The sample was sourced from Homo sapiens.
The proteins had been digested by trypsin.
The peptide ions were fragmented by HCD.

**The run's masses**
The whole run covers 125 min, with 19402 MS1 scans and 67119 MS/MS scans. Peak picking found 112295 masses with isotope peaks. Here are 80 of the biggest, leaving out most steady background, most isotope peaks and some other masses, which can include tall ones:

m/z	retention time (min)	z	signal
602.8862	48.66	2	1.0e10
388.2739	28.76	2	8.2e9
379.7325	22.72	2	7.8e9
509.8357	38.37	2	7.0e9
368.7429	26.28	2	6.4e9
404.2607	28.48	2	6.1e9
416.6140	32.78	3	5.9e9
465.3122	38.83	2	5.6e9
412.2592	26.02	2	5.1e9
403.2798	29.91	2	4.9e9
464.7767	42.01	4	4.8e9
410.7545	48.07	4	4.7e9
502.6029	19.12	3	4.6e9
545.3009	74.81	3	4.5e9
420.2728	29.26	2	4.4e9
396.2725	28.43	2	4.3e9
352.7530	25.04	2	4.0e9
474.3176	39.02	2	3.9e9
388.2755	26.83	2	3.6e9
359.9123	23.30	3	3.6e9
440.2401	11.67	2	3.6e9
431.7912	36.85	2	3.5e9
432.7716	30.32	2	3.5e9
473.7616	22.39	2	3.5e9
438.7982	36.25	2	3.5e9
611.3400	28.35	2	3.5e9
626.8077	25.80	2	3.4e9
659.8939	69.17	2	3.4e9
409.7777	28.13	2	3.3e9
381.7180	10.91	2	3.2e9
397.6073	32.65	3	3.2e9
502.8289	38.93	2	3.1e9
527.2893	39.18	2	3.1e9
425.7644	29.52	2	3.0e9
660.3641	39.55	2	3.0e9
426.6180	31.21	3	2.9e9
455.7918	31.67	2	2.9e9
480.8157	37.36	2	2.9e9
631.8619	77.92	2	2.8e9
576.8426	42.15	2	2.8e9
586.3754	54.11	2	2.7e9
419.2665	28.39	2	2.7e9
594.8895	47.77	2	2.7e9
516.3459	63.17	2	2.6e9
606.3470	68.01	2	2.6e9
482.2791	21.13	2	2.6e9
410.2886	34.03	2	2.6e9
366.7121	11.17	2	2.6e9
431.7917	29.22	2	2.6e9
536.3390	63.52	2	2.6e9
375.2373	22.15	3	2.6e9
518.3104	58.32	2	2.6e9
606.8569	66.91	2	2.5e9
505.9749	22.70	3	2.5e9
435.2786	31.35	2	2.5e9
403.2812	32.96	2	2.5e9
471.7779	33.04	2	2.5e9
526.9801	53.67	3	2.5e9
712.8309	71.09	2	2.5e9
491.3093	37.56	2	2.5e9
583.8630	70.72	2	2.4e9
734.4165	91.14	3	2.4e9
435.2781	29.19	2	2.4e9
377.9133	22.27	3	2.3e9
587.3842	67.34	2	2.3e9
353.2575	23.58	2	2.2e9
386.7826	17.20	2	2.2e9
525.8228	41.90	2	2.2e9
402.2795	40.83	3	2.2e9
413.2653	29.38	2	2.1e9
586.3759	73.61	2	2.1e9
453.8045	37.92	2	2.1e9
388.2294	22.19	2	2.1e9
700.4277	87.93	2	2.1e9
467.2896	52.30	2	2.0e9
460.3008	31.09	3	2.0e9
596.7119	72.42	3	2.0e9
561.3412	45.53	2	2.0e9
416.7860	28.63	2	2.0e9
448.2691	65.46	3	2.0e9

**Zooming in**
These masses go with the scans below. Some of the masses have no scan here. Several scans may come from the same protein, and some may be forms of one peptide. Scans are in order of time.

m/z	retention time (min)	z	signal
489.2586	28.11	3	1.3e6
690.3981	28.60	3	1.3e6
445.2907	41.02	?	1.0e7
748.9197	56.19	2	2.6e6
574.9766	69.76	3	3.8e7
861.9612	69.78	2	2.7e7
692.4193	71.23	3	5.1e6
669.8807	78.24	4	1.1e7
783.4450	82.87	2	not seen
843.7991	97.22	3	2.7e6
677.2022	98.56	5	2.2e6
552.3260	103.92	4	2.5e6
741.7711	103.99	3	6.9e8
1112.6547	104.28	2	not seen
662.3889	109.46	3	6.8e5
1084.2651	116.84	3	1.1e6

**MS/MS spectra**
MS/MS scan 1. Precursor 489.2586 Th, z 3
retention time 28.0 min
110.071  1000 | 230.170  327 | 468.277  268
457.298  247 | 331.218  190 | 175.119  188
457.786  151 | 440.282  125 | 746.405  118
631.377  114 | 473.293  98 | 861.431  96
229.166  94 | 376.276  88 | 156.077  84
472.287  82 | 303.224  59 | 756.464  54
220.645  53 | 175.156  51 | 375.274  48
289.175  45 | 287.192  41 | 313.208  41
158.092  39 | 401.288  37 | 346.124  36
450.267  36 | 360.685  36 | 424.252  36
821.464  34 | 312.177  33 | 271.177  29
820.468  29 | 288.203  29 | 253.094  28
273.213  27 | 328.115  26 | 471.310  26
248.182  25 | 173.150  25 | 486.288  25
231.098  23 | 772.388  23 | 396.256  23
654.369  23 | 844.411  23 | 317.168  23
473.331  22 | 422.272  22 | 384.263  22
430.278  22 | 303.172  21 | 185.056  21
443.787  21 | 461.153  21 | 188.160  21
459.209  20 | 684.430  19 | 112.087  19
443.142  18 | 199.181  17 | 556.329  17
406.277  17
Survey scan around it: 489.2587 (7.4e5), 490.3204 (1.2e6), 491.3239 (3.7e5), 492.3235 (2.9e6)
Assigned peaks:
175.119,y1+
288.203,y2+
401.288,y3+
631.377,y5+
746.405,y6+
861.431,y7+
331.218,b1+
468.277,b2+
303.172,b3++
360.685,b4++
158.092,y1-NH3+
271.177,y2-NH3+
384.263,y3-NH3+
844.411,y7-NH3+
450.267,b2-H2O+
303.224,a1+
440.282,a2+
231.098,int(TE)
253.094,int(HN(deam))
328.115,int(DTE-H2O)
346.124,int(DTE)
459.209,int(DTEL)
461.153,int(N(deam)DTE)
110.071,imm H
112.087,imm R-NH3
230.170,cleaved tag
Best hit: (tmt)-THHN(deam)DTELIR (0.99)

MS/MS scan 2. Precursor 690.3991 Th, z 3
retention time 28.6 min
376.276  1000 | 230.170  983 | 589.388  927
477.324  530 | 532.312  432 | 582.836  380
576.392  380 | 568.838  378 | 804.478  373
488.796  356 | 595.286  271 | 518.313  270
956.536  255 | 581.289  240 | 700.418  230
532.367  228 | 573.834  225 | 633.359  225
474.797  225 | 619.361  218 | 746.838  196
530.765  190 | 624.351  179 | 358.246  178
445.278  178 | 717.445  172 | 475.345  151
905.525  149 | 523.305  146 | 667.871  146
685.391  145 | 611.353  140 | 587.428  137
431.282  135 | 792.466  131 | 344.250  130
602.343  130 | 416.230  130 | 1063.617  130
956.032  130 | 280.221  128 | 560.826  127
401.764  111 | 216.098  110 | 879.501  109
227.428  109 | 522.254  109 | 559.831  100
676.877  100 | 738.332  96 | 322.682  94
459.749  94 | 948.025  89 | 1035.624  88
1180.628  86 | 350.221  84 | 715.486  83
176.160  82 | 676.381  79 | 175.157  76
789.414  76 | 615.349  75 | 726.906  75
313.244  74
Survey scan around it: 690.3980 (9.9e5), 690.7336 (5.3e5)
Assigned peaks:
376.276,y1+
475.345,y2+
532.367,y3+
589.388,y4+
717.445,y5+
804.478,y6+
905.525,y7+
1180.628,y10+
587.428,b1+
715.486,b2+
358.246,b2++
401.764,b3++
445.278,b4++
488.796,b5++
1063.617,b6+
532.312,b6++
582.836,b7++
633.359,b8++
676.877,b9++
700.418,y5-NH3+
523.305,b6-H2O++
573.834,b7-H2O++
624.351,b8-H2O++
667.871,b9-H2O++
789.414,b12-NH3++
1035.624,a6+
216.098,int(QS)
230.170,cleaved tag
Best hit: (tmt)-K(tmt)QSSSSTTSQGGVK(tmt) (0.99)

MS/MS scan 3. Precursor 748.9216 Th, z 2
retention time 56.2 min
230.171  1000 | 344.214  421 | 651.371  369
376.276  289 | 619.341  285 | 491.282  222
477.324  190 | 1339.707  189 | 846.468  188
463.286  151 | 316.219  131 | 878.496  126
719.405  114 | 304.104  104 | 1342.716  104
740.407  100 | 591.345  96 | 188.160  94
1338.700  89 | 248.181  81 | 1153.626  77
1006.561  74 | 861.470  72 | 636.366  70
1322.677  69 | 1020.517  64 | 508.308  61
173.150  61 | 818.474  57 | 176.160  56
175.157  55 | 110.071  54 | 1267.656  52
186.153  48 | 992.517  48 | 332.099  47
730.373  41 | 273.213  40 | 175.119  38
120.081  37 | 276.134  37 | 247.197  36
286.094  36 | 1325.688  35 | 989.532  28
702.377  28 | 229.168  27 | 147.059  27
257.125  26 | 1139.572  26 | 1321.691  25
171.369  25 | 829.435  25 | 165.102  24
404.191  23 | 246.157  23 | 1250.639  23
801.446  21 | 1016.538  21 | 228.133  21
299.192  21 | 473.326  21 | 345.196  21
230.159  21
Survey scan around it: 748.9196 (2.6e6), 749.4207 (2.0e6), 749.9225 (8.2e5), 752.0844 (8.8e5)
Assigned peaks:
376.276,y1+
477.324,y2+
651.371,y3+
878.496,y5+
1006.561,y6+
1153.626,y7+
344.214,b1+
491.282,b2+
619.341,b3+
846.468,b5+
1020.517,b6+
861.470,y5-NH3+
989.532,y6-NH3+
730.373,b4-NH3+
829.435,b5-NH3+
316.219,a1+
463.286,a2+
591.345,a3+
818.474,a5+
992.517,a6+
740.407,prec-NH3++
228.133,int(QV)
257.125,int(QQ)
276.134,int(FQ)
404.191,int(FQQ)
120.081,imm F
230.171,cleaved tag
Best hit: [+229.1629]-NFQQVC[+71.0371]TK[+229.1629] (0.90)

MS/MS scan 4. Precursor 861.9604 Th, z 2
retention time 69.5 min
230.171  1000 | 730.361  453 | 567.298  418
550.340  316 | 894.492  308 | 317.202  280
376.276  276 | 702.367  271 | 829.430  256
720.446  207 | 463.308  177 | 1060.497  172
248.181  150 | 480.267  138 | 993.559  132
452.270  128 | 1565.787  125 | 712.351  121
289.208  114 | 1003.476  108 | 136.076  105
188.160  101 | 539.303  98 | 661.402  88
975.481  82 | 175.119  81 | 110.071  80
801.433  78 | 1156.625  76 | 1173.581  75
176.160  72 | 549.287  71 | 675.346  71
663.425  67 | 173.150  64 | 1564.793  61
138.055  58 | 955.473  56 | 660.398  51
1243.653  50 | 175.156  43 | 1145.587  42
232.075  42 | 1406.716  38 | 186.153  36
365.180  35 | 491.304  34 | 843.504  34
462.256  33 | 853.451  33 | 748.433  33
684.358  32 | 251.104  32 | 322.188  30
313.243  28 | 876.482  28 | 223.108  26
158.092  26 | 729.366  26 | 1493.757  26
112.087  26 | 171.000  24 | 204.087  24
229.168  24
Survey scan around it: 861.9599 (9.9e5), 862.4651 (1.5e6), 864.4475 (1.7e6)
Assigned peaks:
376.276,y1+
463.308,y2+
550.340,y3+
663.425,y4+
720.446,y5+
894.492,y6+
993.559,y7+
1156.625,y8+
1243.653,y9+
1406.716,y10+
317.202,b1+
480.267,b2+
567.298,b3+
730.361,b4+
829.430,b5+
1003.476,b6+
1060.497,b7+
1173.581,b8+
876.482,y6-H2O+
462.256,b2-H2O+
549.287,b3-H2O+
712.351,b4-H2O+
289.208,a1+
452.270,a2+
539.303,a3+
702.367,a4+
801.433,a5+
975.481,a6+
1145.587,a8+
853.451,prec-NH3++
223.108,int(YS-CO)
232.075,int(C[+71.0371]G)
251.104,int(YS)
136.076,imm Y
230.171,cleaved tag
Best hit: [+229.1629]-SYSYVC[+71.0371]GISSK[+229.1629] (0.90)

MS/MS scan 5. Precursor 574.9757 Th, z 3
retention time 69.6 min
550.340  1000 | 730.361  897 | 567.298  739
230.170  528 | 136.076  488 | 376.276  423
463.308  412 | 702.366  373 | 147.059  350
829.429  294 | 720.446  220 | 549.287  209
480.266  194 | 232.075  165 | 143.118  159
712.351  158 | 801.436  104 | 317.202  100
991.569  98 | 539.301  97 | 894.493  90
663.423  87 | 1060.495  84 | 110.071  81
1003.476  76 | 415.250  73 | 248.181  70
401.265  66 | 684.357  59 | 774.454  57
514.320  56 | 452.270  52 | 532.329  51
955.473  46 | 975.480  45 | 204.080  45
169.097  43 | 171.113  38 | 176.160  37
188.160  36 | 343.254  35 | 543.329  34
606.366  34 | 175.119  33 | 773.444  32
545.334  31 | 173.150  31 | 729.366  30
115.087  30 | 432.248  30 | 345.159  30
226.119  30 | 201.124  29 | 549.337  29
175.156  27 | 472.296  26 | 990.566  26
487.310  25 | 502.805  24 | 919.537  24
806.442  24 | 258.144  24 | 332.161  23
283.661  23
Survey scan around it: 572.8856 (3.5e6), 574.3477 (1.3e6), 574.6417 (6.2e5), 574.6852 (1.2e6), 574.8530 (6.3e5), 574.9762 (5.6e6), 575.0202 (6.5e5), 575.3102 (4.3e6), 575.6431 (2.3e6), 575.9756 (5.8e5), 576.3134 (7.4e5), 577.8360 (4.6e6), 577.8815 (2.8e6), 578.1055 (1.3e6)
Same neutral mass as scan 4, in a different charge state and at about the same time. Shared peaks include that scan's b6+, b7+, y1+, y2+, y3+, y4+, y5+ and y6+.
Assigned peaks:
376.276,y1+
463.308,y2+
550.340,y3+
663.423,y4+
720.446,y5+
894.493,y6+
317.202,b1+
480.266,b2+
567.298,b3+
730.361,b4+
829.429,b5+
1003.476,b6+
1060.495,b7+
532.329,y3-H2O+
549.287,b3-H2O+
712.351,b4-H2O+
452.270,a2+
539.301,a3+
702.366,a4+
801.436,a5+
975.480,a6+
143.118,int(GI-CO)
171.113,int(GI)
201.124,int(IS)
204.080,int(C[+71.0371]G-CO)
232.075,int(C[+71.0371]G)
258.144,int(GIS)
345.159,int(C[+71.0371]GI)
136.076,imm Y
230.170,cleaved tag
Best hit: [+229.1629]-SYSYVC[+71.0371]GISSK[+229.1629] (0.90)

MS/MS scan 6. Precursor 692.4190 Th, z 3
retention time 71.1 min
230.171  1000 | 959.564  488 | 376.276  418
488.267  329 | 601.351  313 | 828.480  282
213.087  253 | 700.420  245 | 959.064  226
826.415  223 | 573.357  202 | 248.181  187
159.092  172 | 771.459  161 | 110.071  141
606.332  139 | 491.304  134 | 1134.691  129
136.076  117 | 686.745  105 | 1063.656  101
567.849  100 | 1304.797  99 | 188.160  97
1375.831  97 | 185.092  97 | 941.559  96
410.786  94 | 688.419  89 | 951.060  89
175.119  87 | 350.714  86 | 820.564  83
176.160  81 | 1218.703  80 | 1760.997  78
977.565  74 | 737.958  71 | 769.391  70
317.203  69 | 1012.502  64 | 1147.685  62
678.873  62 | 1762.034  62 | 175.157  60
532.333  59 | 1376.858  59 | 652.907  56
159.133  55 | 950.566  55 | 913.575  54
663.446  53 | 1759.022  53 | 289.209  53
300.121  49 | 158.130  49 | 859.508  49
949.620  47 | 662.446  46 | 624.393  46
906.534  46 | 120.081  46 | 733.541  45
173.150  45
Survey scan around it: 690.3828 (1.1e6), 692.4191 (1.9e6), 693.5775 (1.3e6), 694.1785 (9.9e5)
Assigned peaks:
376.276,y1+
733.541,y2+
820.564,y3+
410.786,y3++
949.620,y4+
1063.656,y5+
532.333,y5++
1134.691,y6+
567.849,y6++
624.393,y7++
1304.797,y8+
652.907,y8++
1375.831,y9+
688.419,y9++
737.958,y10++
317.203,b1+
488.267,b3+
601.351,b4+
700.420,b5+
771.459,b6+
828.480,b7+
941.559,b8+
289.209,a1+
573.357,a4+
686.745,prec-NH3+++
230.171,cleaved tag
Best hit: (tmt)-SGNIVAGIANESK(tmt)K(tmt) (0.99)

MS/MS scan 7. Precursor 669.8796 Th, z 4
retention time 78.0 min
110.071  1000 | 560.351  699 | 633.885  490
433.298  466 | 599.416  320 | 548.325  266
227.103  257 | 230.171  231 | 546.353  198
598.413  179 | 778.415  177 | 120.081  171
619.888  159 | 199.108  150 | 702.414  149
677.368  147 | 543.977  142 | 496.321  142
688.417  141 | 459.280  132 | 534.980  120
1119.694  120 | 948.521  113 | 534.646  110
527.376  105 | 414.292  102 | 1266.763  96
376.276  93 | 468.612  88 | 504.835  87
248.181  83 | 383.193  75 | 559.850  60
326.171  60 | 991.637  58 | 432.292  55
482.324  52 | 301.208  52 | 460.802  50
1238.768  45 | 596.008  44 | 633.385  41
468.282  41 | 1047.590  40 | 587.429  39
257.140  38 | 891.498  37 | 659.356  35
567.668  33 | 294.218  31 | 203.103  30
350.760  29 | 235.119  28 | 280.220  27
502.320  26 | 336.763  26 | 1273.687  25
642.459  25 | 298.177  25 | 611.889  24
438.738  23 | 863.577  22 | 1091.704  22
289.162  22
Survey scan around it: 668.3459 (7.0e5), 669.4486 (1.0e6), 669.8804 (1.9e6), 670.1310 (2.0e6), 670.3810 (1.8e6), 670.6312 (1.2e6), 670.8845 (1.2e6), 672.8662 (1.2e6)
Assigned peaks:
376.276,y1+
433.298,y2+
548.325,y3+
677.368,y4+
778.415,y5+
891.498,y6+
948.521,y7+
1047.590,y8+
1273.687,y10+
587.429,b1+
294.218,b1++
350.760,b2++
863.577,b3+
432.292,b3++
460.802,b4++
991.637,b5+
496.321,b5++
1119.694,b6+
560.351,b6++
1266.763,b7+
633.885,b7++
702.414,b8++
468.612,b8+++
543.977,b10+++
596.008,b12+++
659.356,y4-H2O+
1091.704,a6+
1238.768,a7+
199.108,int(PE-CO)
227.103,int(PE)
235.119,int(HP)
326.171,int(PEV)
383.193,int(PEVG)
110.071,imm H
120.081,imm F
230.171,cleaved tag
Best hit: (tmt)-K(tmt)LYGAQFHPEVGLTEN(deam)GK(tmt) (0.99)

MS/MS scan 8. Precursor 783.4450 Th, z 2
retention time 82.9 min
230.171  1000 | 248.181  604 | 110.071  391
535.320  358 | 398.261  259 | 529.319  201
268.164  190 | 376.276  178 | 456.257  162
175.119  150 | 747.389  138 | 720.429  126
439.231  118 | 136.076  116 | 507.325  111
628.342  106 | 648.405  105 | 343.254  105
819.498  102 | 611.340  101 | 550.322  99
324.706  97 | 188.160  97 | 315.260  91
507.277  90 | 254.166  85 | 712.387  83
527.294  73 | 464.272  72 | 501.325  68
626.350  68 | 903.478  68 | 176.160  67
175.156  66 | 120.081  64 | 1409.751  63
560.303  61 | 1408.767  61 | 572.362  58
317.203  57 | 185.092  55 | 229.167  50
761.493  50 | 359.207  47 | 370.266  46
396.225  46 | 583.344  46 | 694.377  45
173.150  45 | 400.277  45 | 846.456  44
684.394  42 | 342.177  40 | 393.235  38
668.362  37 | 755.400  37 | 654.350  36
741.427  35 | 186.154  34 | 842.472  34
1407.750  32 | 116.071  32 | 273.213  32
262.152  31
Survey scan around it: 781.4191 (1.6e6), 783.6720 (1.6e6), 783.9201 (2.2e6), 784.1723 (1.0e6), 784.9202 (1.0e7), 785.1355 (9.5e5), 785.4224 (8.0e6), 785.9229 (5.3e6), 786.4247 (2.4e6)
Assigned peaks:
376.276,y1+
550.322,y2+
720.429,y4+
819.498,y5+
343.254,b1+
400.277,b2+
529.319,b3+
747.389,b4+
846.456,b5+
903.478,b6+
315.260,a1+
501.325,a3+
230.171,cleaved tag
Best hit: [+229.1629]-LGEW[+31.9898]VGLC[+71.0371]K[+229.1629] (0.40)

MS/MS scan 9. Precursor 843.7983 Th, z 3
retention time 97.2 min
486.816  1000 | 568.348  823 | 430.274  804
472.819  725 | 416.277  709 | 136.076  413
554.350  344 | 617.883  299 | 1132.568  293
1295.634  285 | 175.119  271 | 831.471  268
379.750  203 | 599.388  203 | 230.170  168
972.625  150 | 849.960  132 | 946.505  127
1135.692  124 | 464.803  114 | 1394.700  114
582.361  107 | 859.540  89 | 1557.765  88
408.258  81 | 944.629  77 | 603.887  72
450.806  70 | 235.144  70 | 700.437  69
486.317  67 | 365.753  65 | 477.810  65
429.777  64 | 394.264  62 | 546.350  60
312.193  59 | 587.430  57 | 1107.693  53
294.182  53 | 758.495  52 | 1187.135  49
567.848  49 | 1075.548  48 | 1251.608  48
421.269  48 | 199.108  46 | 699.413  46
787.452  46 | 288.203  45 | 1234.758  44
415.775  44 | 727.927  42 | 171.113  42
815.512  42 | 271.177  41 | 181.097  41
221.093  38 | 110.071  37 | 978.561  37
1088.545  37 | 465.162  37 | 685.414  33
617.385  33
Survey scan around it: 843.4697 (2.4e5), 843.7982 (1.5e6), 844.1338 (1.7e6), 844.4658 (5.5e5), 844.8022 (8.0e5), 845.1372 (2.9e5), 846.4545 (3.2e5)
Assigned peaks:
175.119,y1+
288.203,y2+
599.388,y5+
700.437,y6+
831.471,y7+
946.505,y8+
1075.548,y9+
1132.568,y10+
1295.634,y11+
1394.700,y12+
1557.765,y13+
587.430,b1+
758.495,b3+
379.750,b3++
859.540,b4+
430.274,b4++
972.625,b5+
486.816,b5++
1135.692,b6+
568.348,b6++
1234.758,b7+
617.883,b7++
699.413,b8++
727.927,b9++
849.960,b11++
271.177,y2-NH3+
582.361,y5-NH3+
421.269,b4-H2O++
477.810,b5-H2O++
944.629,a5+
1107.693,a6+
171.113,int(TP-CO)
181.097,int(TP-H2O)
199.108,int(TP)
221.093,int(YG)
294.182,int(PTL-H2O)
312.193,int(PTL)
465.162,int(YGED)
136.076,imm Y
230.170,cleaved tag
Best hit: (tmt)-K(tmt)GNTLYVYGEDMTPTLLR (0.99)

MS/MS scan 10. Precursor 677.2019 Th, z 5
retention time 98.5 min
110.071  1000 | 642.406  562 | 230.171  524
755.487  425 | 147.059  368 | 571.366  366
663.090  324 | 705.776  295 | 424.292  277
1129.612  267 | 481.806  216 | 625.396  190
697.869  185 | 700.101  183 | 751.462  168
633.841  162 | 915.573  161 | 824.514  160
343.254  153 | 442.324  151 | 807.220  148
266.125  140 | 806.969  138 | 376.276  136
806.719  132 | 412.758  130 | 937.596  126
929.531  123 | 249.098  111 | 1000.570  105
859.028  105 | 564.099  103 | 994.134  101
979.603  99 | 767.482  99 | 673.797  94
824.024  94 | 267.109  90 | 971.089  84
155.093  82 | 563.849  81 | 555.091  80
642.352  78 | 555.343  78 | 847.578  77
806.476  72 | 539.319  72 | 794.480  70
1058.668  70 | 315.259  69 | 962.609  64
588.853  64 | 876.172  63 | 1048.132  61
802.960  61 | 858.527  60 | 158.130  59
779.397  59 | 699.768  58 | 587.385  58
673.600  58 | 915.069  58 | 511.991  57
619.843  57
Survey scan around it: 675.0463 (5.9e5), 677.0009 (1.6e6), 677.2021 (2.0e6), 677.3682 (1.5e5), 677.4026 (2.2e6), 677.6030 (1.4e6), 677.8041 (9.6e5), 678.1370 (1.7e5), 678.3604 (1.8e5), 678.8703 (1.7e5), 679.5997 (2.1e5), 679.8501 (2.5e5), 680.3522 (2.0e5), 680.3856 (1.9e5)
Assigned peaks:
376.276,y1+
847.578,y3+
424.292,y3++
962.609,y4+
481.806,y4++
539.319,y5++
588.853,y6++
767.482,y7++
511.991,y7+++
824.024,y8++
587.385,y9+++
937.596,y10++
625.396,y10+++
994.134,y11++
663.090,y11+++
705.776,y12+++
751.462,y13+++
794.480,y14+++
876.172,y16+++
343.254,b1+
442.324,b2+
571.366,b3+
642.406,b4+
755.487,b5+
929.531,b6+
1000.570,b7+
1129.612,b8+
633.841,b9++
697.869,b10++
315.259,a1+
673.600,prec-NH3^5
249.098,int(EH-H2O)
266.125,int(HQ)
267.109,int(EH)
110.071,imm H
230.171,cleaved tag
673.797,prec-NH3^5 13C
Best hit: [+229.1629]-LVEALC[+71.0371]AEHQINLIK[+229.1629]VDDNK[+229.1629]K[+229.1629] picked at isotope +1 (0.90)

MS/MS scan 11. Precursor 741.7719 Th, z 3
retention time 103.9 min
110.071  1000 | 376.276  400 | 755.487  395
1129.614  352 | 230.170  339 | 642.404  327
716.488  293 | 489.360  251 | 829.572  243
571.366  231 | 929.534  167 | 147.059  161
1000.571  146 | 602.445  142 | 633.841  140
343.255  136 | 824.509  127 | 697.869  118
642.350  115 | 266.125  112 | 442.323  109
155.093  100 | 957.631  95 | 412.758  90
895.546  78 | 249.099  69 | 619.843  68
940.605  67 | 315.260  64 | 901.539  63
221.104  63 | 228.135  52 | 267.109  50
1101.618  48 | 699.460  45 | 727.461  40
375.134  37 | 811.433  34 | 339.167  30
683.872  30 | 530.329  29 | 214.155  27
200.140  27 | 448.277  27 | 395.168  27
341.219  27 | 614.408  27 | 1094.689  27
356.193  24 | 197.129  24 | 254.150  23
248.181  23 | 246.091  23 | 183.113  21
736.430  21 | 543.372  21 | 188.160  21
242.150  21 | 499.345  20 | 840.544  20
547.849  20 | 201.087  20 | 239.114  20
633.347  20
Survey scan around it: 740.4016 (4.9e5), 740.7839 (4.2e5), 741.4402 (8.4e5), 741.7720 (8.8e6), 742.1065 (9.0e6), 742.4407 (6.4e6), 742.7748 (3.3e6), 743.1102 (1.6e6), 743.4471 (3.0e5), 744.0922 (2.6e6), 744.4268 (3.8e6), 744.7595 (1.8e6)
Assigned peaks:
376.276,y1+
489.360,y2+
602.445,y3+
716.488,y4+
829.572,y5+
957.631,y6+
1094.689,y7+
547.849,y7++
343.255,b1+
442.323,b2+
571.366,b3+
642.404,b4+
755.487,b5+
929.534,b6+
1000.571,b7+
1129.614,b8+
633.841,b9++
697.869,b10++
811.433,b12++
699.460,y4-NH3+
940.605,y6-NH3+
315.260,a1+
543.372,a3+
614.408,a4+
901.539,a6+
1101.618,a8+
200.140,int(IN-CO)
201.087,int(EA)
214.155,int(QI-CO)
228.135,int(IN)
239.114,int(EH-CO)
242.150,int(QI)
246.091,int(C[+71.0371]A)
249.099,int(EH-H2O)
266.125,int(HQ)
267.109,int(EH)
341.219,int(INL)
356.193,int(QIN)
375.134,int(C[+71.0371]AE)
395.168,int(EHQ)
110.071,imm H
230.170,cleaved tag
Best hit: [+229.1629]-LVEALC[+71.0371]AEHQINLIK[+229.1629] (0.90)

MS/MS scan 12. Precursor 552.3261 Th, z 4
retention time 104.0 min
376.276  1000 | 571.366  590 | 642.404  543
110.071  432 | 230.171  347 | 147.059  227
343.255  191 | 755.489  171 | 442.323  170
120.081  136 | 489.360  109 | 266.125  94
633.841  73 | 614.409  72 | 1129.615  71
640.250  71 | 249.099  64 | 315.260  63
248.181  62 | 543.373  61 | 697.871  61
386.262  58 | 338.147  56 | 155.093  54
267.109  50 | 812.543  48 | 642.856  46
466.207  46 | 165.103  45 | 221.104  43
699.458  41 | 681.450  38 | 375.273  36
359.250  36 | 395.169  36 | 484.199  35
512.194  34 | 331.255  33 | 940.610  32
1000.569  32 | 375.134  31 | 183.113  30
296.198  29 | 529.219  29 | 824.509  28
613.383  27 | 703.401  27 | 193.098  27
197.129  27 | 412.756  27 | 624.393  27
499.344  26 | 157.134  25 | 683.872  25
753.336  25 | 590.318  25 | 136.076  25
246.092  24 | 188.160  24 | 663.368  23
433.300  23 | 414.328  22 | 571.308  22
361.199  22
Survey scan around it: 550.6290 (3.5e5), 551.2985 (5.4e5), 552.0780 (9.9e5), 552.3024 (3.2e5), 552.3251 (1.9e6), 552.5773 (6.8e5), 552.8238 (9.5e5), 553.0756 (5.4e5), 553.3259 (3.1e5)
Assigned peaks:
376.276,y1+
489.360,y2+
699.458,y4+
812.543,y5+
940.610,y6+
343.255,b1+
442.323,b2+
571.366,b3+
642.404,b4+
755.489,b5+
1000.569,b7+
1129.615,b8+
633.841,b9++
697.871,b10++
359.250,y1-NH3+
681.450,y4-H2O+
624.393,b4-H2O+
315.260,a1+
414.328,a2+
543.373,a3+
614.409,a4+
246.092,int(C[+71.0371]A)
249.099,int(EH-H2O)
266.125,int(HQ)
267.109,int(EH)
338.147,int(AEH)
375.134,int(C[+71.0371]AE)
395.169,int(EHQ)
466.207,int(AEHQ)
512.194,int(C[+71.0371]AEH)
110.071,imm H
230.171,cleaved tag
Best hit: [+229.1629]-LVEALC[+71.0371]AEHQIN[-17.0265]LIK[+229.1629] (0.40)

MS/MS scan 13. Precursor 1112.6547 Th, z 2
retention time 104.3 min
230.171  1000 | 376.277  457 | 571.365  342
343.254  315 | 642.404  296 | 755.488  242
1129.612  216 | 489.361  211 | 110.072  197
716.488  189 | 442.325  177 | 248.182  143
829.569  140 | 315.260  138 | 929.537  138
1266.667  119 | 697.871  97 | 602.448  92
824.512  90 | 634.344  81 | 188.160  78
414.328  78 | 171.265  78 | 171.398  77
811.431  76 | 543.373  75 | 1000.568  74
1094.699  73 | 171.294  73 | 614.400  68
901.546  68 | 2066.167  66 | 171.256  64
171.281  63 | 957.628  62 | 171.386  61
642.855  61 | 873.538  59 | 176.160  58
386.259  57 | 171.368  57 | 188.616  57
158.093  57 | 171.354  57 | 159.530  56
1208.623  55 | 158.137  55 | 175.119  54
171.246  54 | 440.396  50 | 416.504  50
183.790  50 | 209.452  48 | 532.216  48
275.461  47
Assigned peaks:
376.277,y1+
489.361,y2+
602.448,y3+
716.488,y4+
829.569,y5+
957.628,y6+
1094.699,y7+
343.254,b1+
442.325,b2+
571.365,b3+
642.404,b4+
755.488,b5+
929.537,b6+
1000.568,b7+
1129.612,b8+
1266.667,b9+
697.871,b10++
811.431,b12++
315.260,a1+
414.328,a2+
543.373,a3+
901.546,a6+
110.072,imm H
230.171,cleaved tag
Best hit: [+229.1629]-LVEALC[+71.0371]AEHQINLIK[+229.1629] picked at isotope +1 (0.90)

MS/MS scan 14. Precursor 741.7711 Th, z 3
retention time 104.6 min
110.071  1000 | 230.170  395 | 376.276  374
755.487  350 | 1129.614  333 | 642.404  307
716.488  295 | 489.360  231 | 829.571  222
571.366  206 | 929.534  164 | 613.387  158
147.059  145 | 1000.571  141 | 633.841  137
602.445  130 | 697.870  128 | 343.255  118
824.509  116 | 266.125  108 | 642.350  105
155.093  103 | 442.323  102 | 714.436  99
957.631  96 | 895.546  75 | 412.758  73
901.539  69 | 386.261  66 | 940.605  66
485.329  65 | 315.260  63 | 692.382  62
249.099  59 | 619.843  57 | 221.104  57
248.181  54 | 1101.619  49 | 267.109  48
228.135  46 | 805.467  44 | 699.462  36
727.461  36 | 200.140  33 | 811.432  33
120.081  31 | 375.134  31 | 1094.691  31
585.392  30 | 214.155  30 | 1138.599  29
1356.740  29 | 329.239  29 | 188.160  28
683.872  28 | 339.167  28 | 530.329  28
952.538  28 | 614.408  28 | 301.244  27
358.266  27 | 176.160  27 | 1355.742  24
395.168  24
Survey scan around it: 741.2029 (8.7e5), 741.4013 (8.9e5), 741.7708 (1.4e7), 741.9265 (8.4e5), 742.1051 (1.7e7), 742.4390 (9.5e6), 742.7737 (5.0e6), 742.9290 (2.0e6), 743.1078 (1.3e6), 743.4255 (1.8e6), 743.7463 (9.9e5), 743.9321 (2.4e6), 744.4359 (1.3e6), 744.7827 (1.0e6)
Same precursor as scan 11. Shared peaks include that scan's b12++, y1+, y2+, y3+, y4+, y5+, y6+ and y7+.
Assigned peaks:
376.276,y1+
489.360,y2+
602.445,y3+
716.488,y4+
829.571,y5+
957.631,y6+
1094.691,y7+
343.255,b1+
442.323,b2+
571.366,b3+
642.404,b4+
755.487,b5+
929.534,b6+
1000.571,b7+
1129.614,b8+
633.841,b9++
697.870,b10++
811.432,b12++
358.266,y1-H2O+
699.462,y4-NH3+
940.605,y6-NH3+
315.260,a1+
614.408,a4+
901.539,a6+
1101.619,a8+
200.140,int(IN-CO)
228.135,int(IN)
249.099,int(EH-H2O)
266.125,int(HQ)
267.109,int(EH)
375.134,int(C[+71.0371]AE)
395.168,int(EHQ)
110.071,imm H
230.170,cleaved tag
Best hit: [+229.1629]-LVEALC[+71.0371]AEHQINLIK[+229.1629] (0.90)

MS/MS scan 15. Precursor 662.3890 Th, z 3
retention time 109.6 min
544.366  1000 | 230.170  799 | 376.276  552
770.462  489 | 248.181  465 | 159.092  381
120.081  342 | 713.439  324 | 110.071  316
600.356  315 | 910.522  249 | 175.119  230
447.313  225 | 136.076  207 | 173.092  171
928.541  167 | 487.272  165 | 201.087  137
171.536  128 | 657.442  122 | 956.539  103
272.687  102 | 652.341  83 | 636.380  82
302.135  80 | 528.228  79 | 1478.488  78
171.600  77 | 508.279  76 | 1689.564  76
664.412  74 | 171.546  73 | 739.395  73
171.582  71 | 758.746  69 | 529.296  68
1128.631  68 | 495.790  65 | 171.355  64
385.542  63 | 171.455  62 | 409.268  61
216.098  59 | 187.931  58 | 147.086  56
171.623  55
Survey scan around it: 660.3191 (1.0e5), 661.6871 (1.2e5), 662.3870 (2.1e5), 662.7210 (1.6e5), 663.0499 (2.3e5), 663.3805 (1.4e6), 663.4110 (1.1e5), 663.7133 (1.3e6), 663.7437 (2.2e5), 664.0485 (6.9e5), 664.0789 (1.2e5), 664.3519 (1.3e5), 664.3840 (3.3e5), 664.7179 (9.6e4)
Assigned peaks:
376.276,y1+
447.313,y2+
544.366,y3+
272.687,y3++
487.272,b2+
600.356,b3+
713.439,b4+
770.462,b5+
956.539,b6+
1128.631,b8+
928.541,a6+
173.092,int(TA)
201.087,int(AE)
302.135,int(TAE)
159.092,imm W
230.170,cleaved tag
Best hit: (tmt)-EQLLGWTAEALPAK(tmt) (0.99)

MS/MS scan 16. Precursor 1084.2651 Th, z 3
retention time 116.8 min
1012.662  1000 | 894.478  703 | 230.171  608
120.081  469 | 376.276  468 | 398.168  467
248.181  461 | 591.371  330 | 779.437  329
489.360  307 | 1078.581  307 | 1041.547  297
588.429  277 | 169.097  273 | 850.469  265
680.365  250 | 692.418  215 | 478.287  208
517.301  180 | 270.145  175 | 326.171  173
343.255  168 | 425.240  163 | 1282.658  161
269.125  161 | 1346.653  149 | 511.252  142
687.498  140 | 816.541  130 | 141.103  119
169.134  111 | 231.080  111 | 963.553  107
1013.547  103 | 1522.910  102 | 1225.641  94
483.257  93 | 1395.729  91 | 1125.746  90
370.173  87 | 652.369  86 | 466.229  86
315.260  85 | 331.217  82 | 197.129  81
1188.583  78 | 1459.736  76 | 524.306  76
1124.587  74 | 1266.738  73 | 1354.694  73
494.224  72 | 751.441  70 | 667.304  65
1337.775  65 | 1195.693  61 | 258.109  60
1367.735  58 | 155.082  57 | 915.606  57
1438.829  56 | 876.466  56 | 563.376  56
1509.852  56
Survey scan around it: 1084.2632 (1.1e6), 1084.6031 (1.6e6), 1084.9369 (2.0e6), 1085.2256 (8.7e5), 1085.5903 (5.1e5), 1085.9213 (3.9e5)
Assigned peaks:
376.276,y1+
489.360,y2+
588.429,y3+
687.498,y4+
816.541,y5+
915.606,y6+
1012.662,y7+
1125.746,y8+
563.376,y8++
1522.910,y12+
331.217,b1+
478.287,b2+
591.371,b3+
692.418,b4+
894.478,b6+
1041.547,b7+
1188.583,b8+
1346.653,b10+
1459.736,b11+
876.466,b6-H2O+
1124.587,b8-CH4SO+
1282.658,b10-CH4SO+
1395.729,b11-CH4SO+
1013.547,a7+
1078.581,prec-NH3+++
141.103,int(PA-CO)
155.082,int(PG)
169.097,int(PA)
169.134,int(PV-CO)
197.129,int(PV)
269.125,int(PGN)
270.145,int(PAT)
326.171,int(PVE)
370.173,int(TPGN)
398.168,int(PGNE)
425.240,int(PVEV)
511.252,int(PGNEI)
524.306,int(PVEVV)
120.081,imm F
230.171,cleaved tag
Best hit: (tmt)-TFITSDFM(ox)TGIPATPGNEIPVEVVLK(tmt) (0.99)

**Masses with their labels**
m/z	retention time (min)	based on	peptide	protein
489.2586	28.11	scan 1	(tmt)-THHN(deam)DTELIR	GMPS
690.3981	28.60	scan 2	(tmt)-K(tmt)QSSSSTTSQGGVK(tmt)	NELFE
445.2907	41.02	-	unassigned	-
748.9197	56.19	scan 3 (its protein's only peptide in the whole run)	[+229.1629]-NFQQVC[+71.0371]TK[+229.1629]	MOB3C (rests on one peptide)
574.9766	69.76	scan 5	[+229.1629]-SYSYVC[+71.0371]GISSK[+229.1629]	GMPS
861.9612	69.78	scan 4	[+229.1629]-SYSYVC[+71.0371]GISSK[+229.1629]	GMPS
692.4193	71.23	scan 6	(tmt)-SGNIVAGIANESK(tmt)K(tmt)	GMPS
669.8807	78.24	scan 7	(tmt)-K(tmt)LYGAQFHPEVGLTEN(deam)GK(tmt)	GMPS
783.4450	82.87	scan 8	[+229.1629]-LGEW[+31.9898]VGLC[+71.0371]K[+229.1629] (only a guess)	RPS12, if the peptide is right
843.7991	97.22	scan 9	(tmt)-K(tmt)GNTLYVYGEDMTPTLLR	NELFE
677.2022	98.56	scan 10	[+229.1629]-LVEALC[+71.0371]AEHQINLIK[+229.1629]VDDNK[+229.1629]K[+229.1629] picked at isotope +1	RPS12
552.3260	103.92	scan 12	[+229.1629]-LVEALC[+71.0371]AEHQIN[-17.0265]LIK[+229.1629] (only a guess)	RPS12, if the peptide is right
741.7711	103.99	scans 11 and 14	[+229.1629]-LVEALC[+71.0371]AEHQINLIK[+229.1629]	RPS12
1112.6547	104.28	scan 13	[+229.1629]-LVEALC[+71.0371]AEHQINLIK[+229.1629] picked at isotope +1	RPS12
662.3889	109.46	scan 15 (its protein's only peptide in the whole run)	(tmt)-EQLLGWTAEALPAK(tmt)	ZNF589 (rests on one peptide)
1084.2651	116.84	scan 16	(tmt)-TFITSDFM(ox)TGIPATPGNEIPVEVVLK(tmt)	GMPS

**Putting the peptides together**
- Scans 1, 4, 5, 6, 7 and 16: 5 peptides of GMP synthase [glutamine-hydrolyzing] (GMPS, P49915). These scans cover residues 170-200, 390-399, 525-535 and 639-664 of its 693 residues.
- Scans 2 and 9: 2 peptides of Negative elongation factor E (NELFE, P18615). These scans cover residues 34-47 and 260-277 of its 380 residues.
- Scans 10, 11, 13 and 14: 2 peptides of Small ribosomal subunit protein eS12 (RPS12, P25398). These scans cover residues 64-84 of its 132 residues. Scans 8 and 12 may belong here too.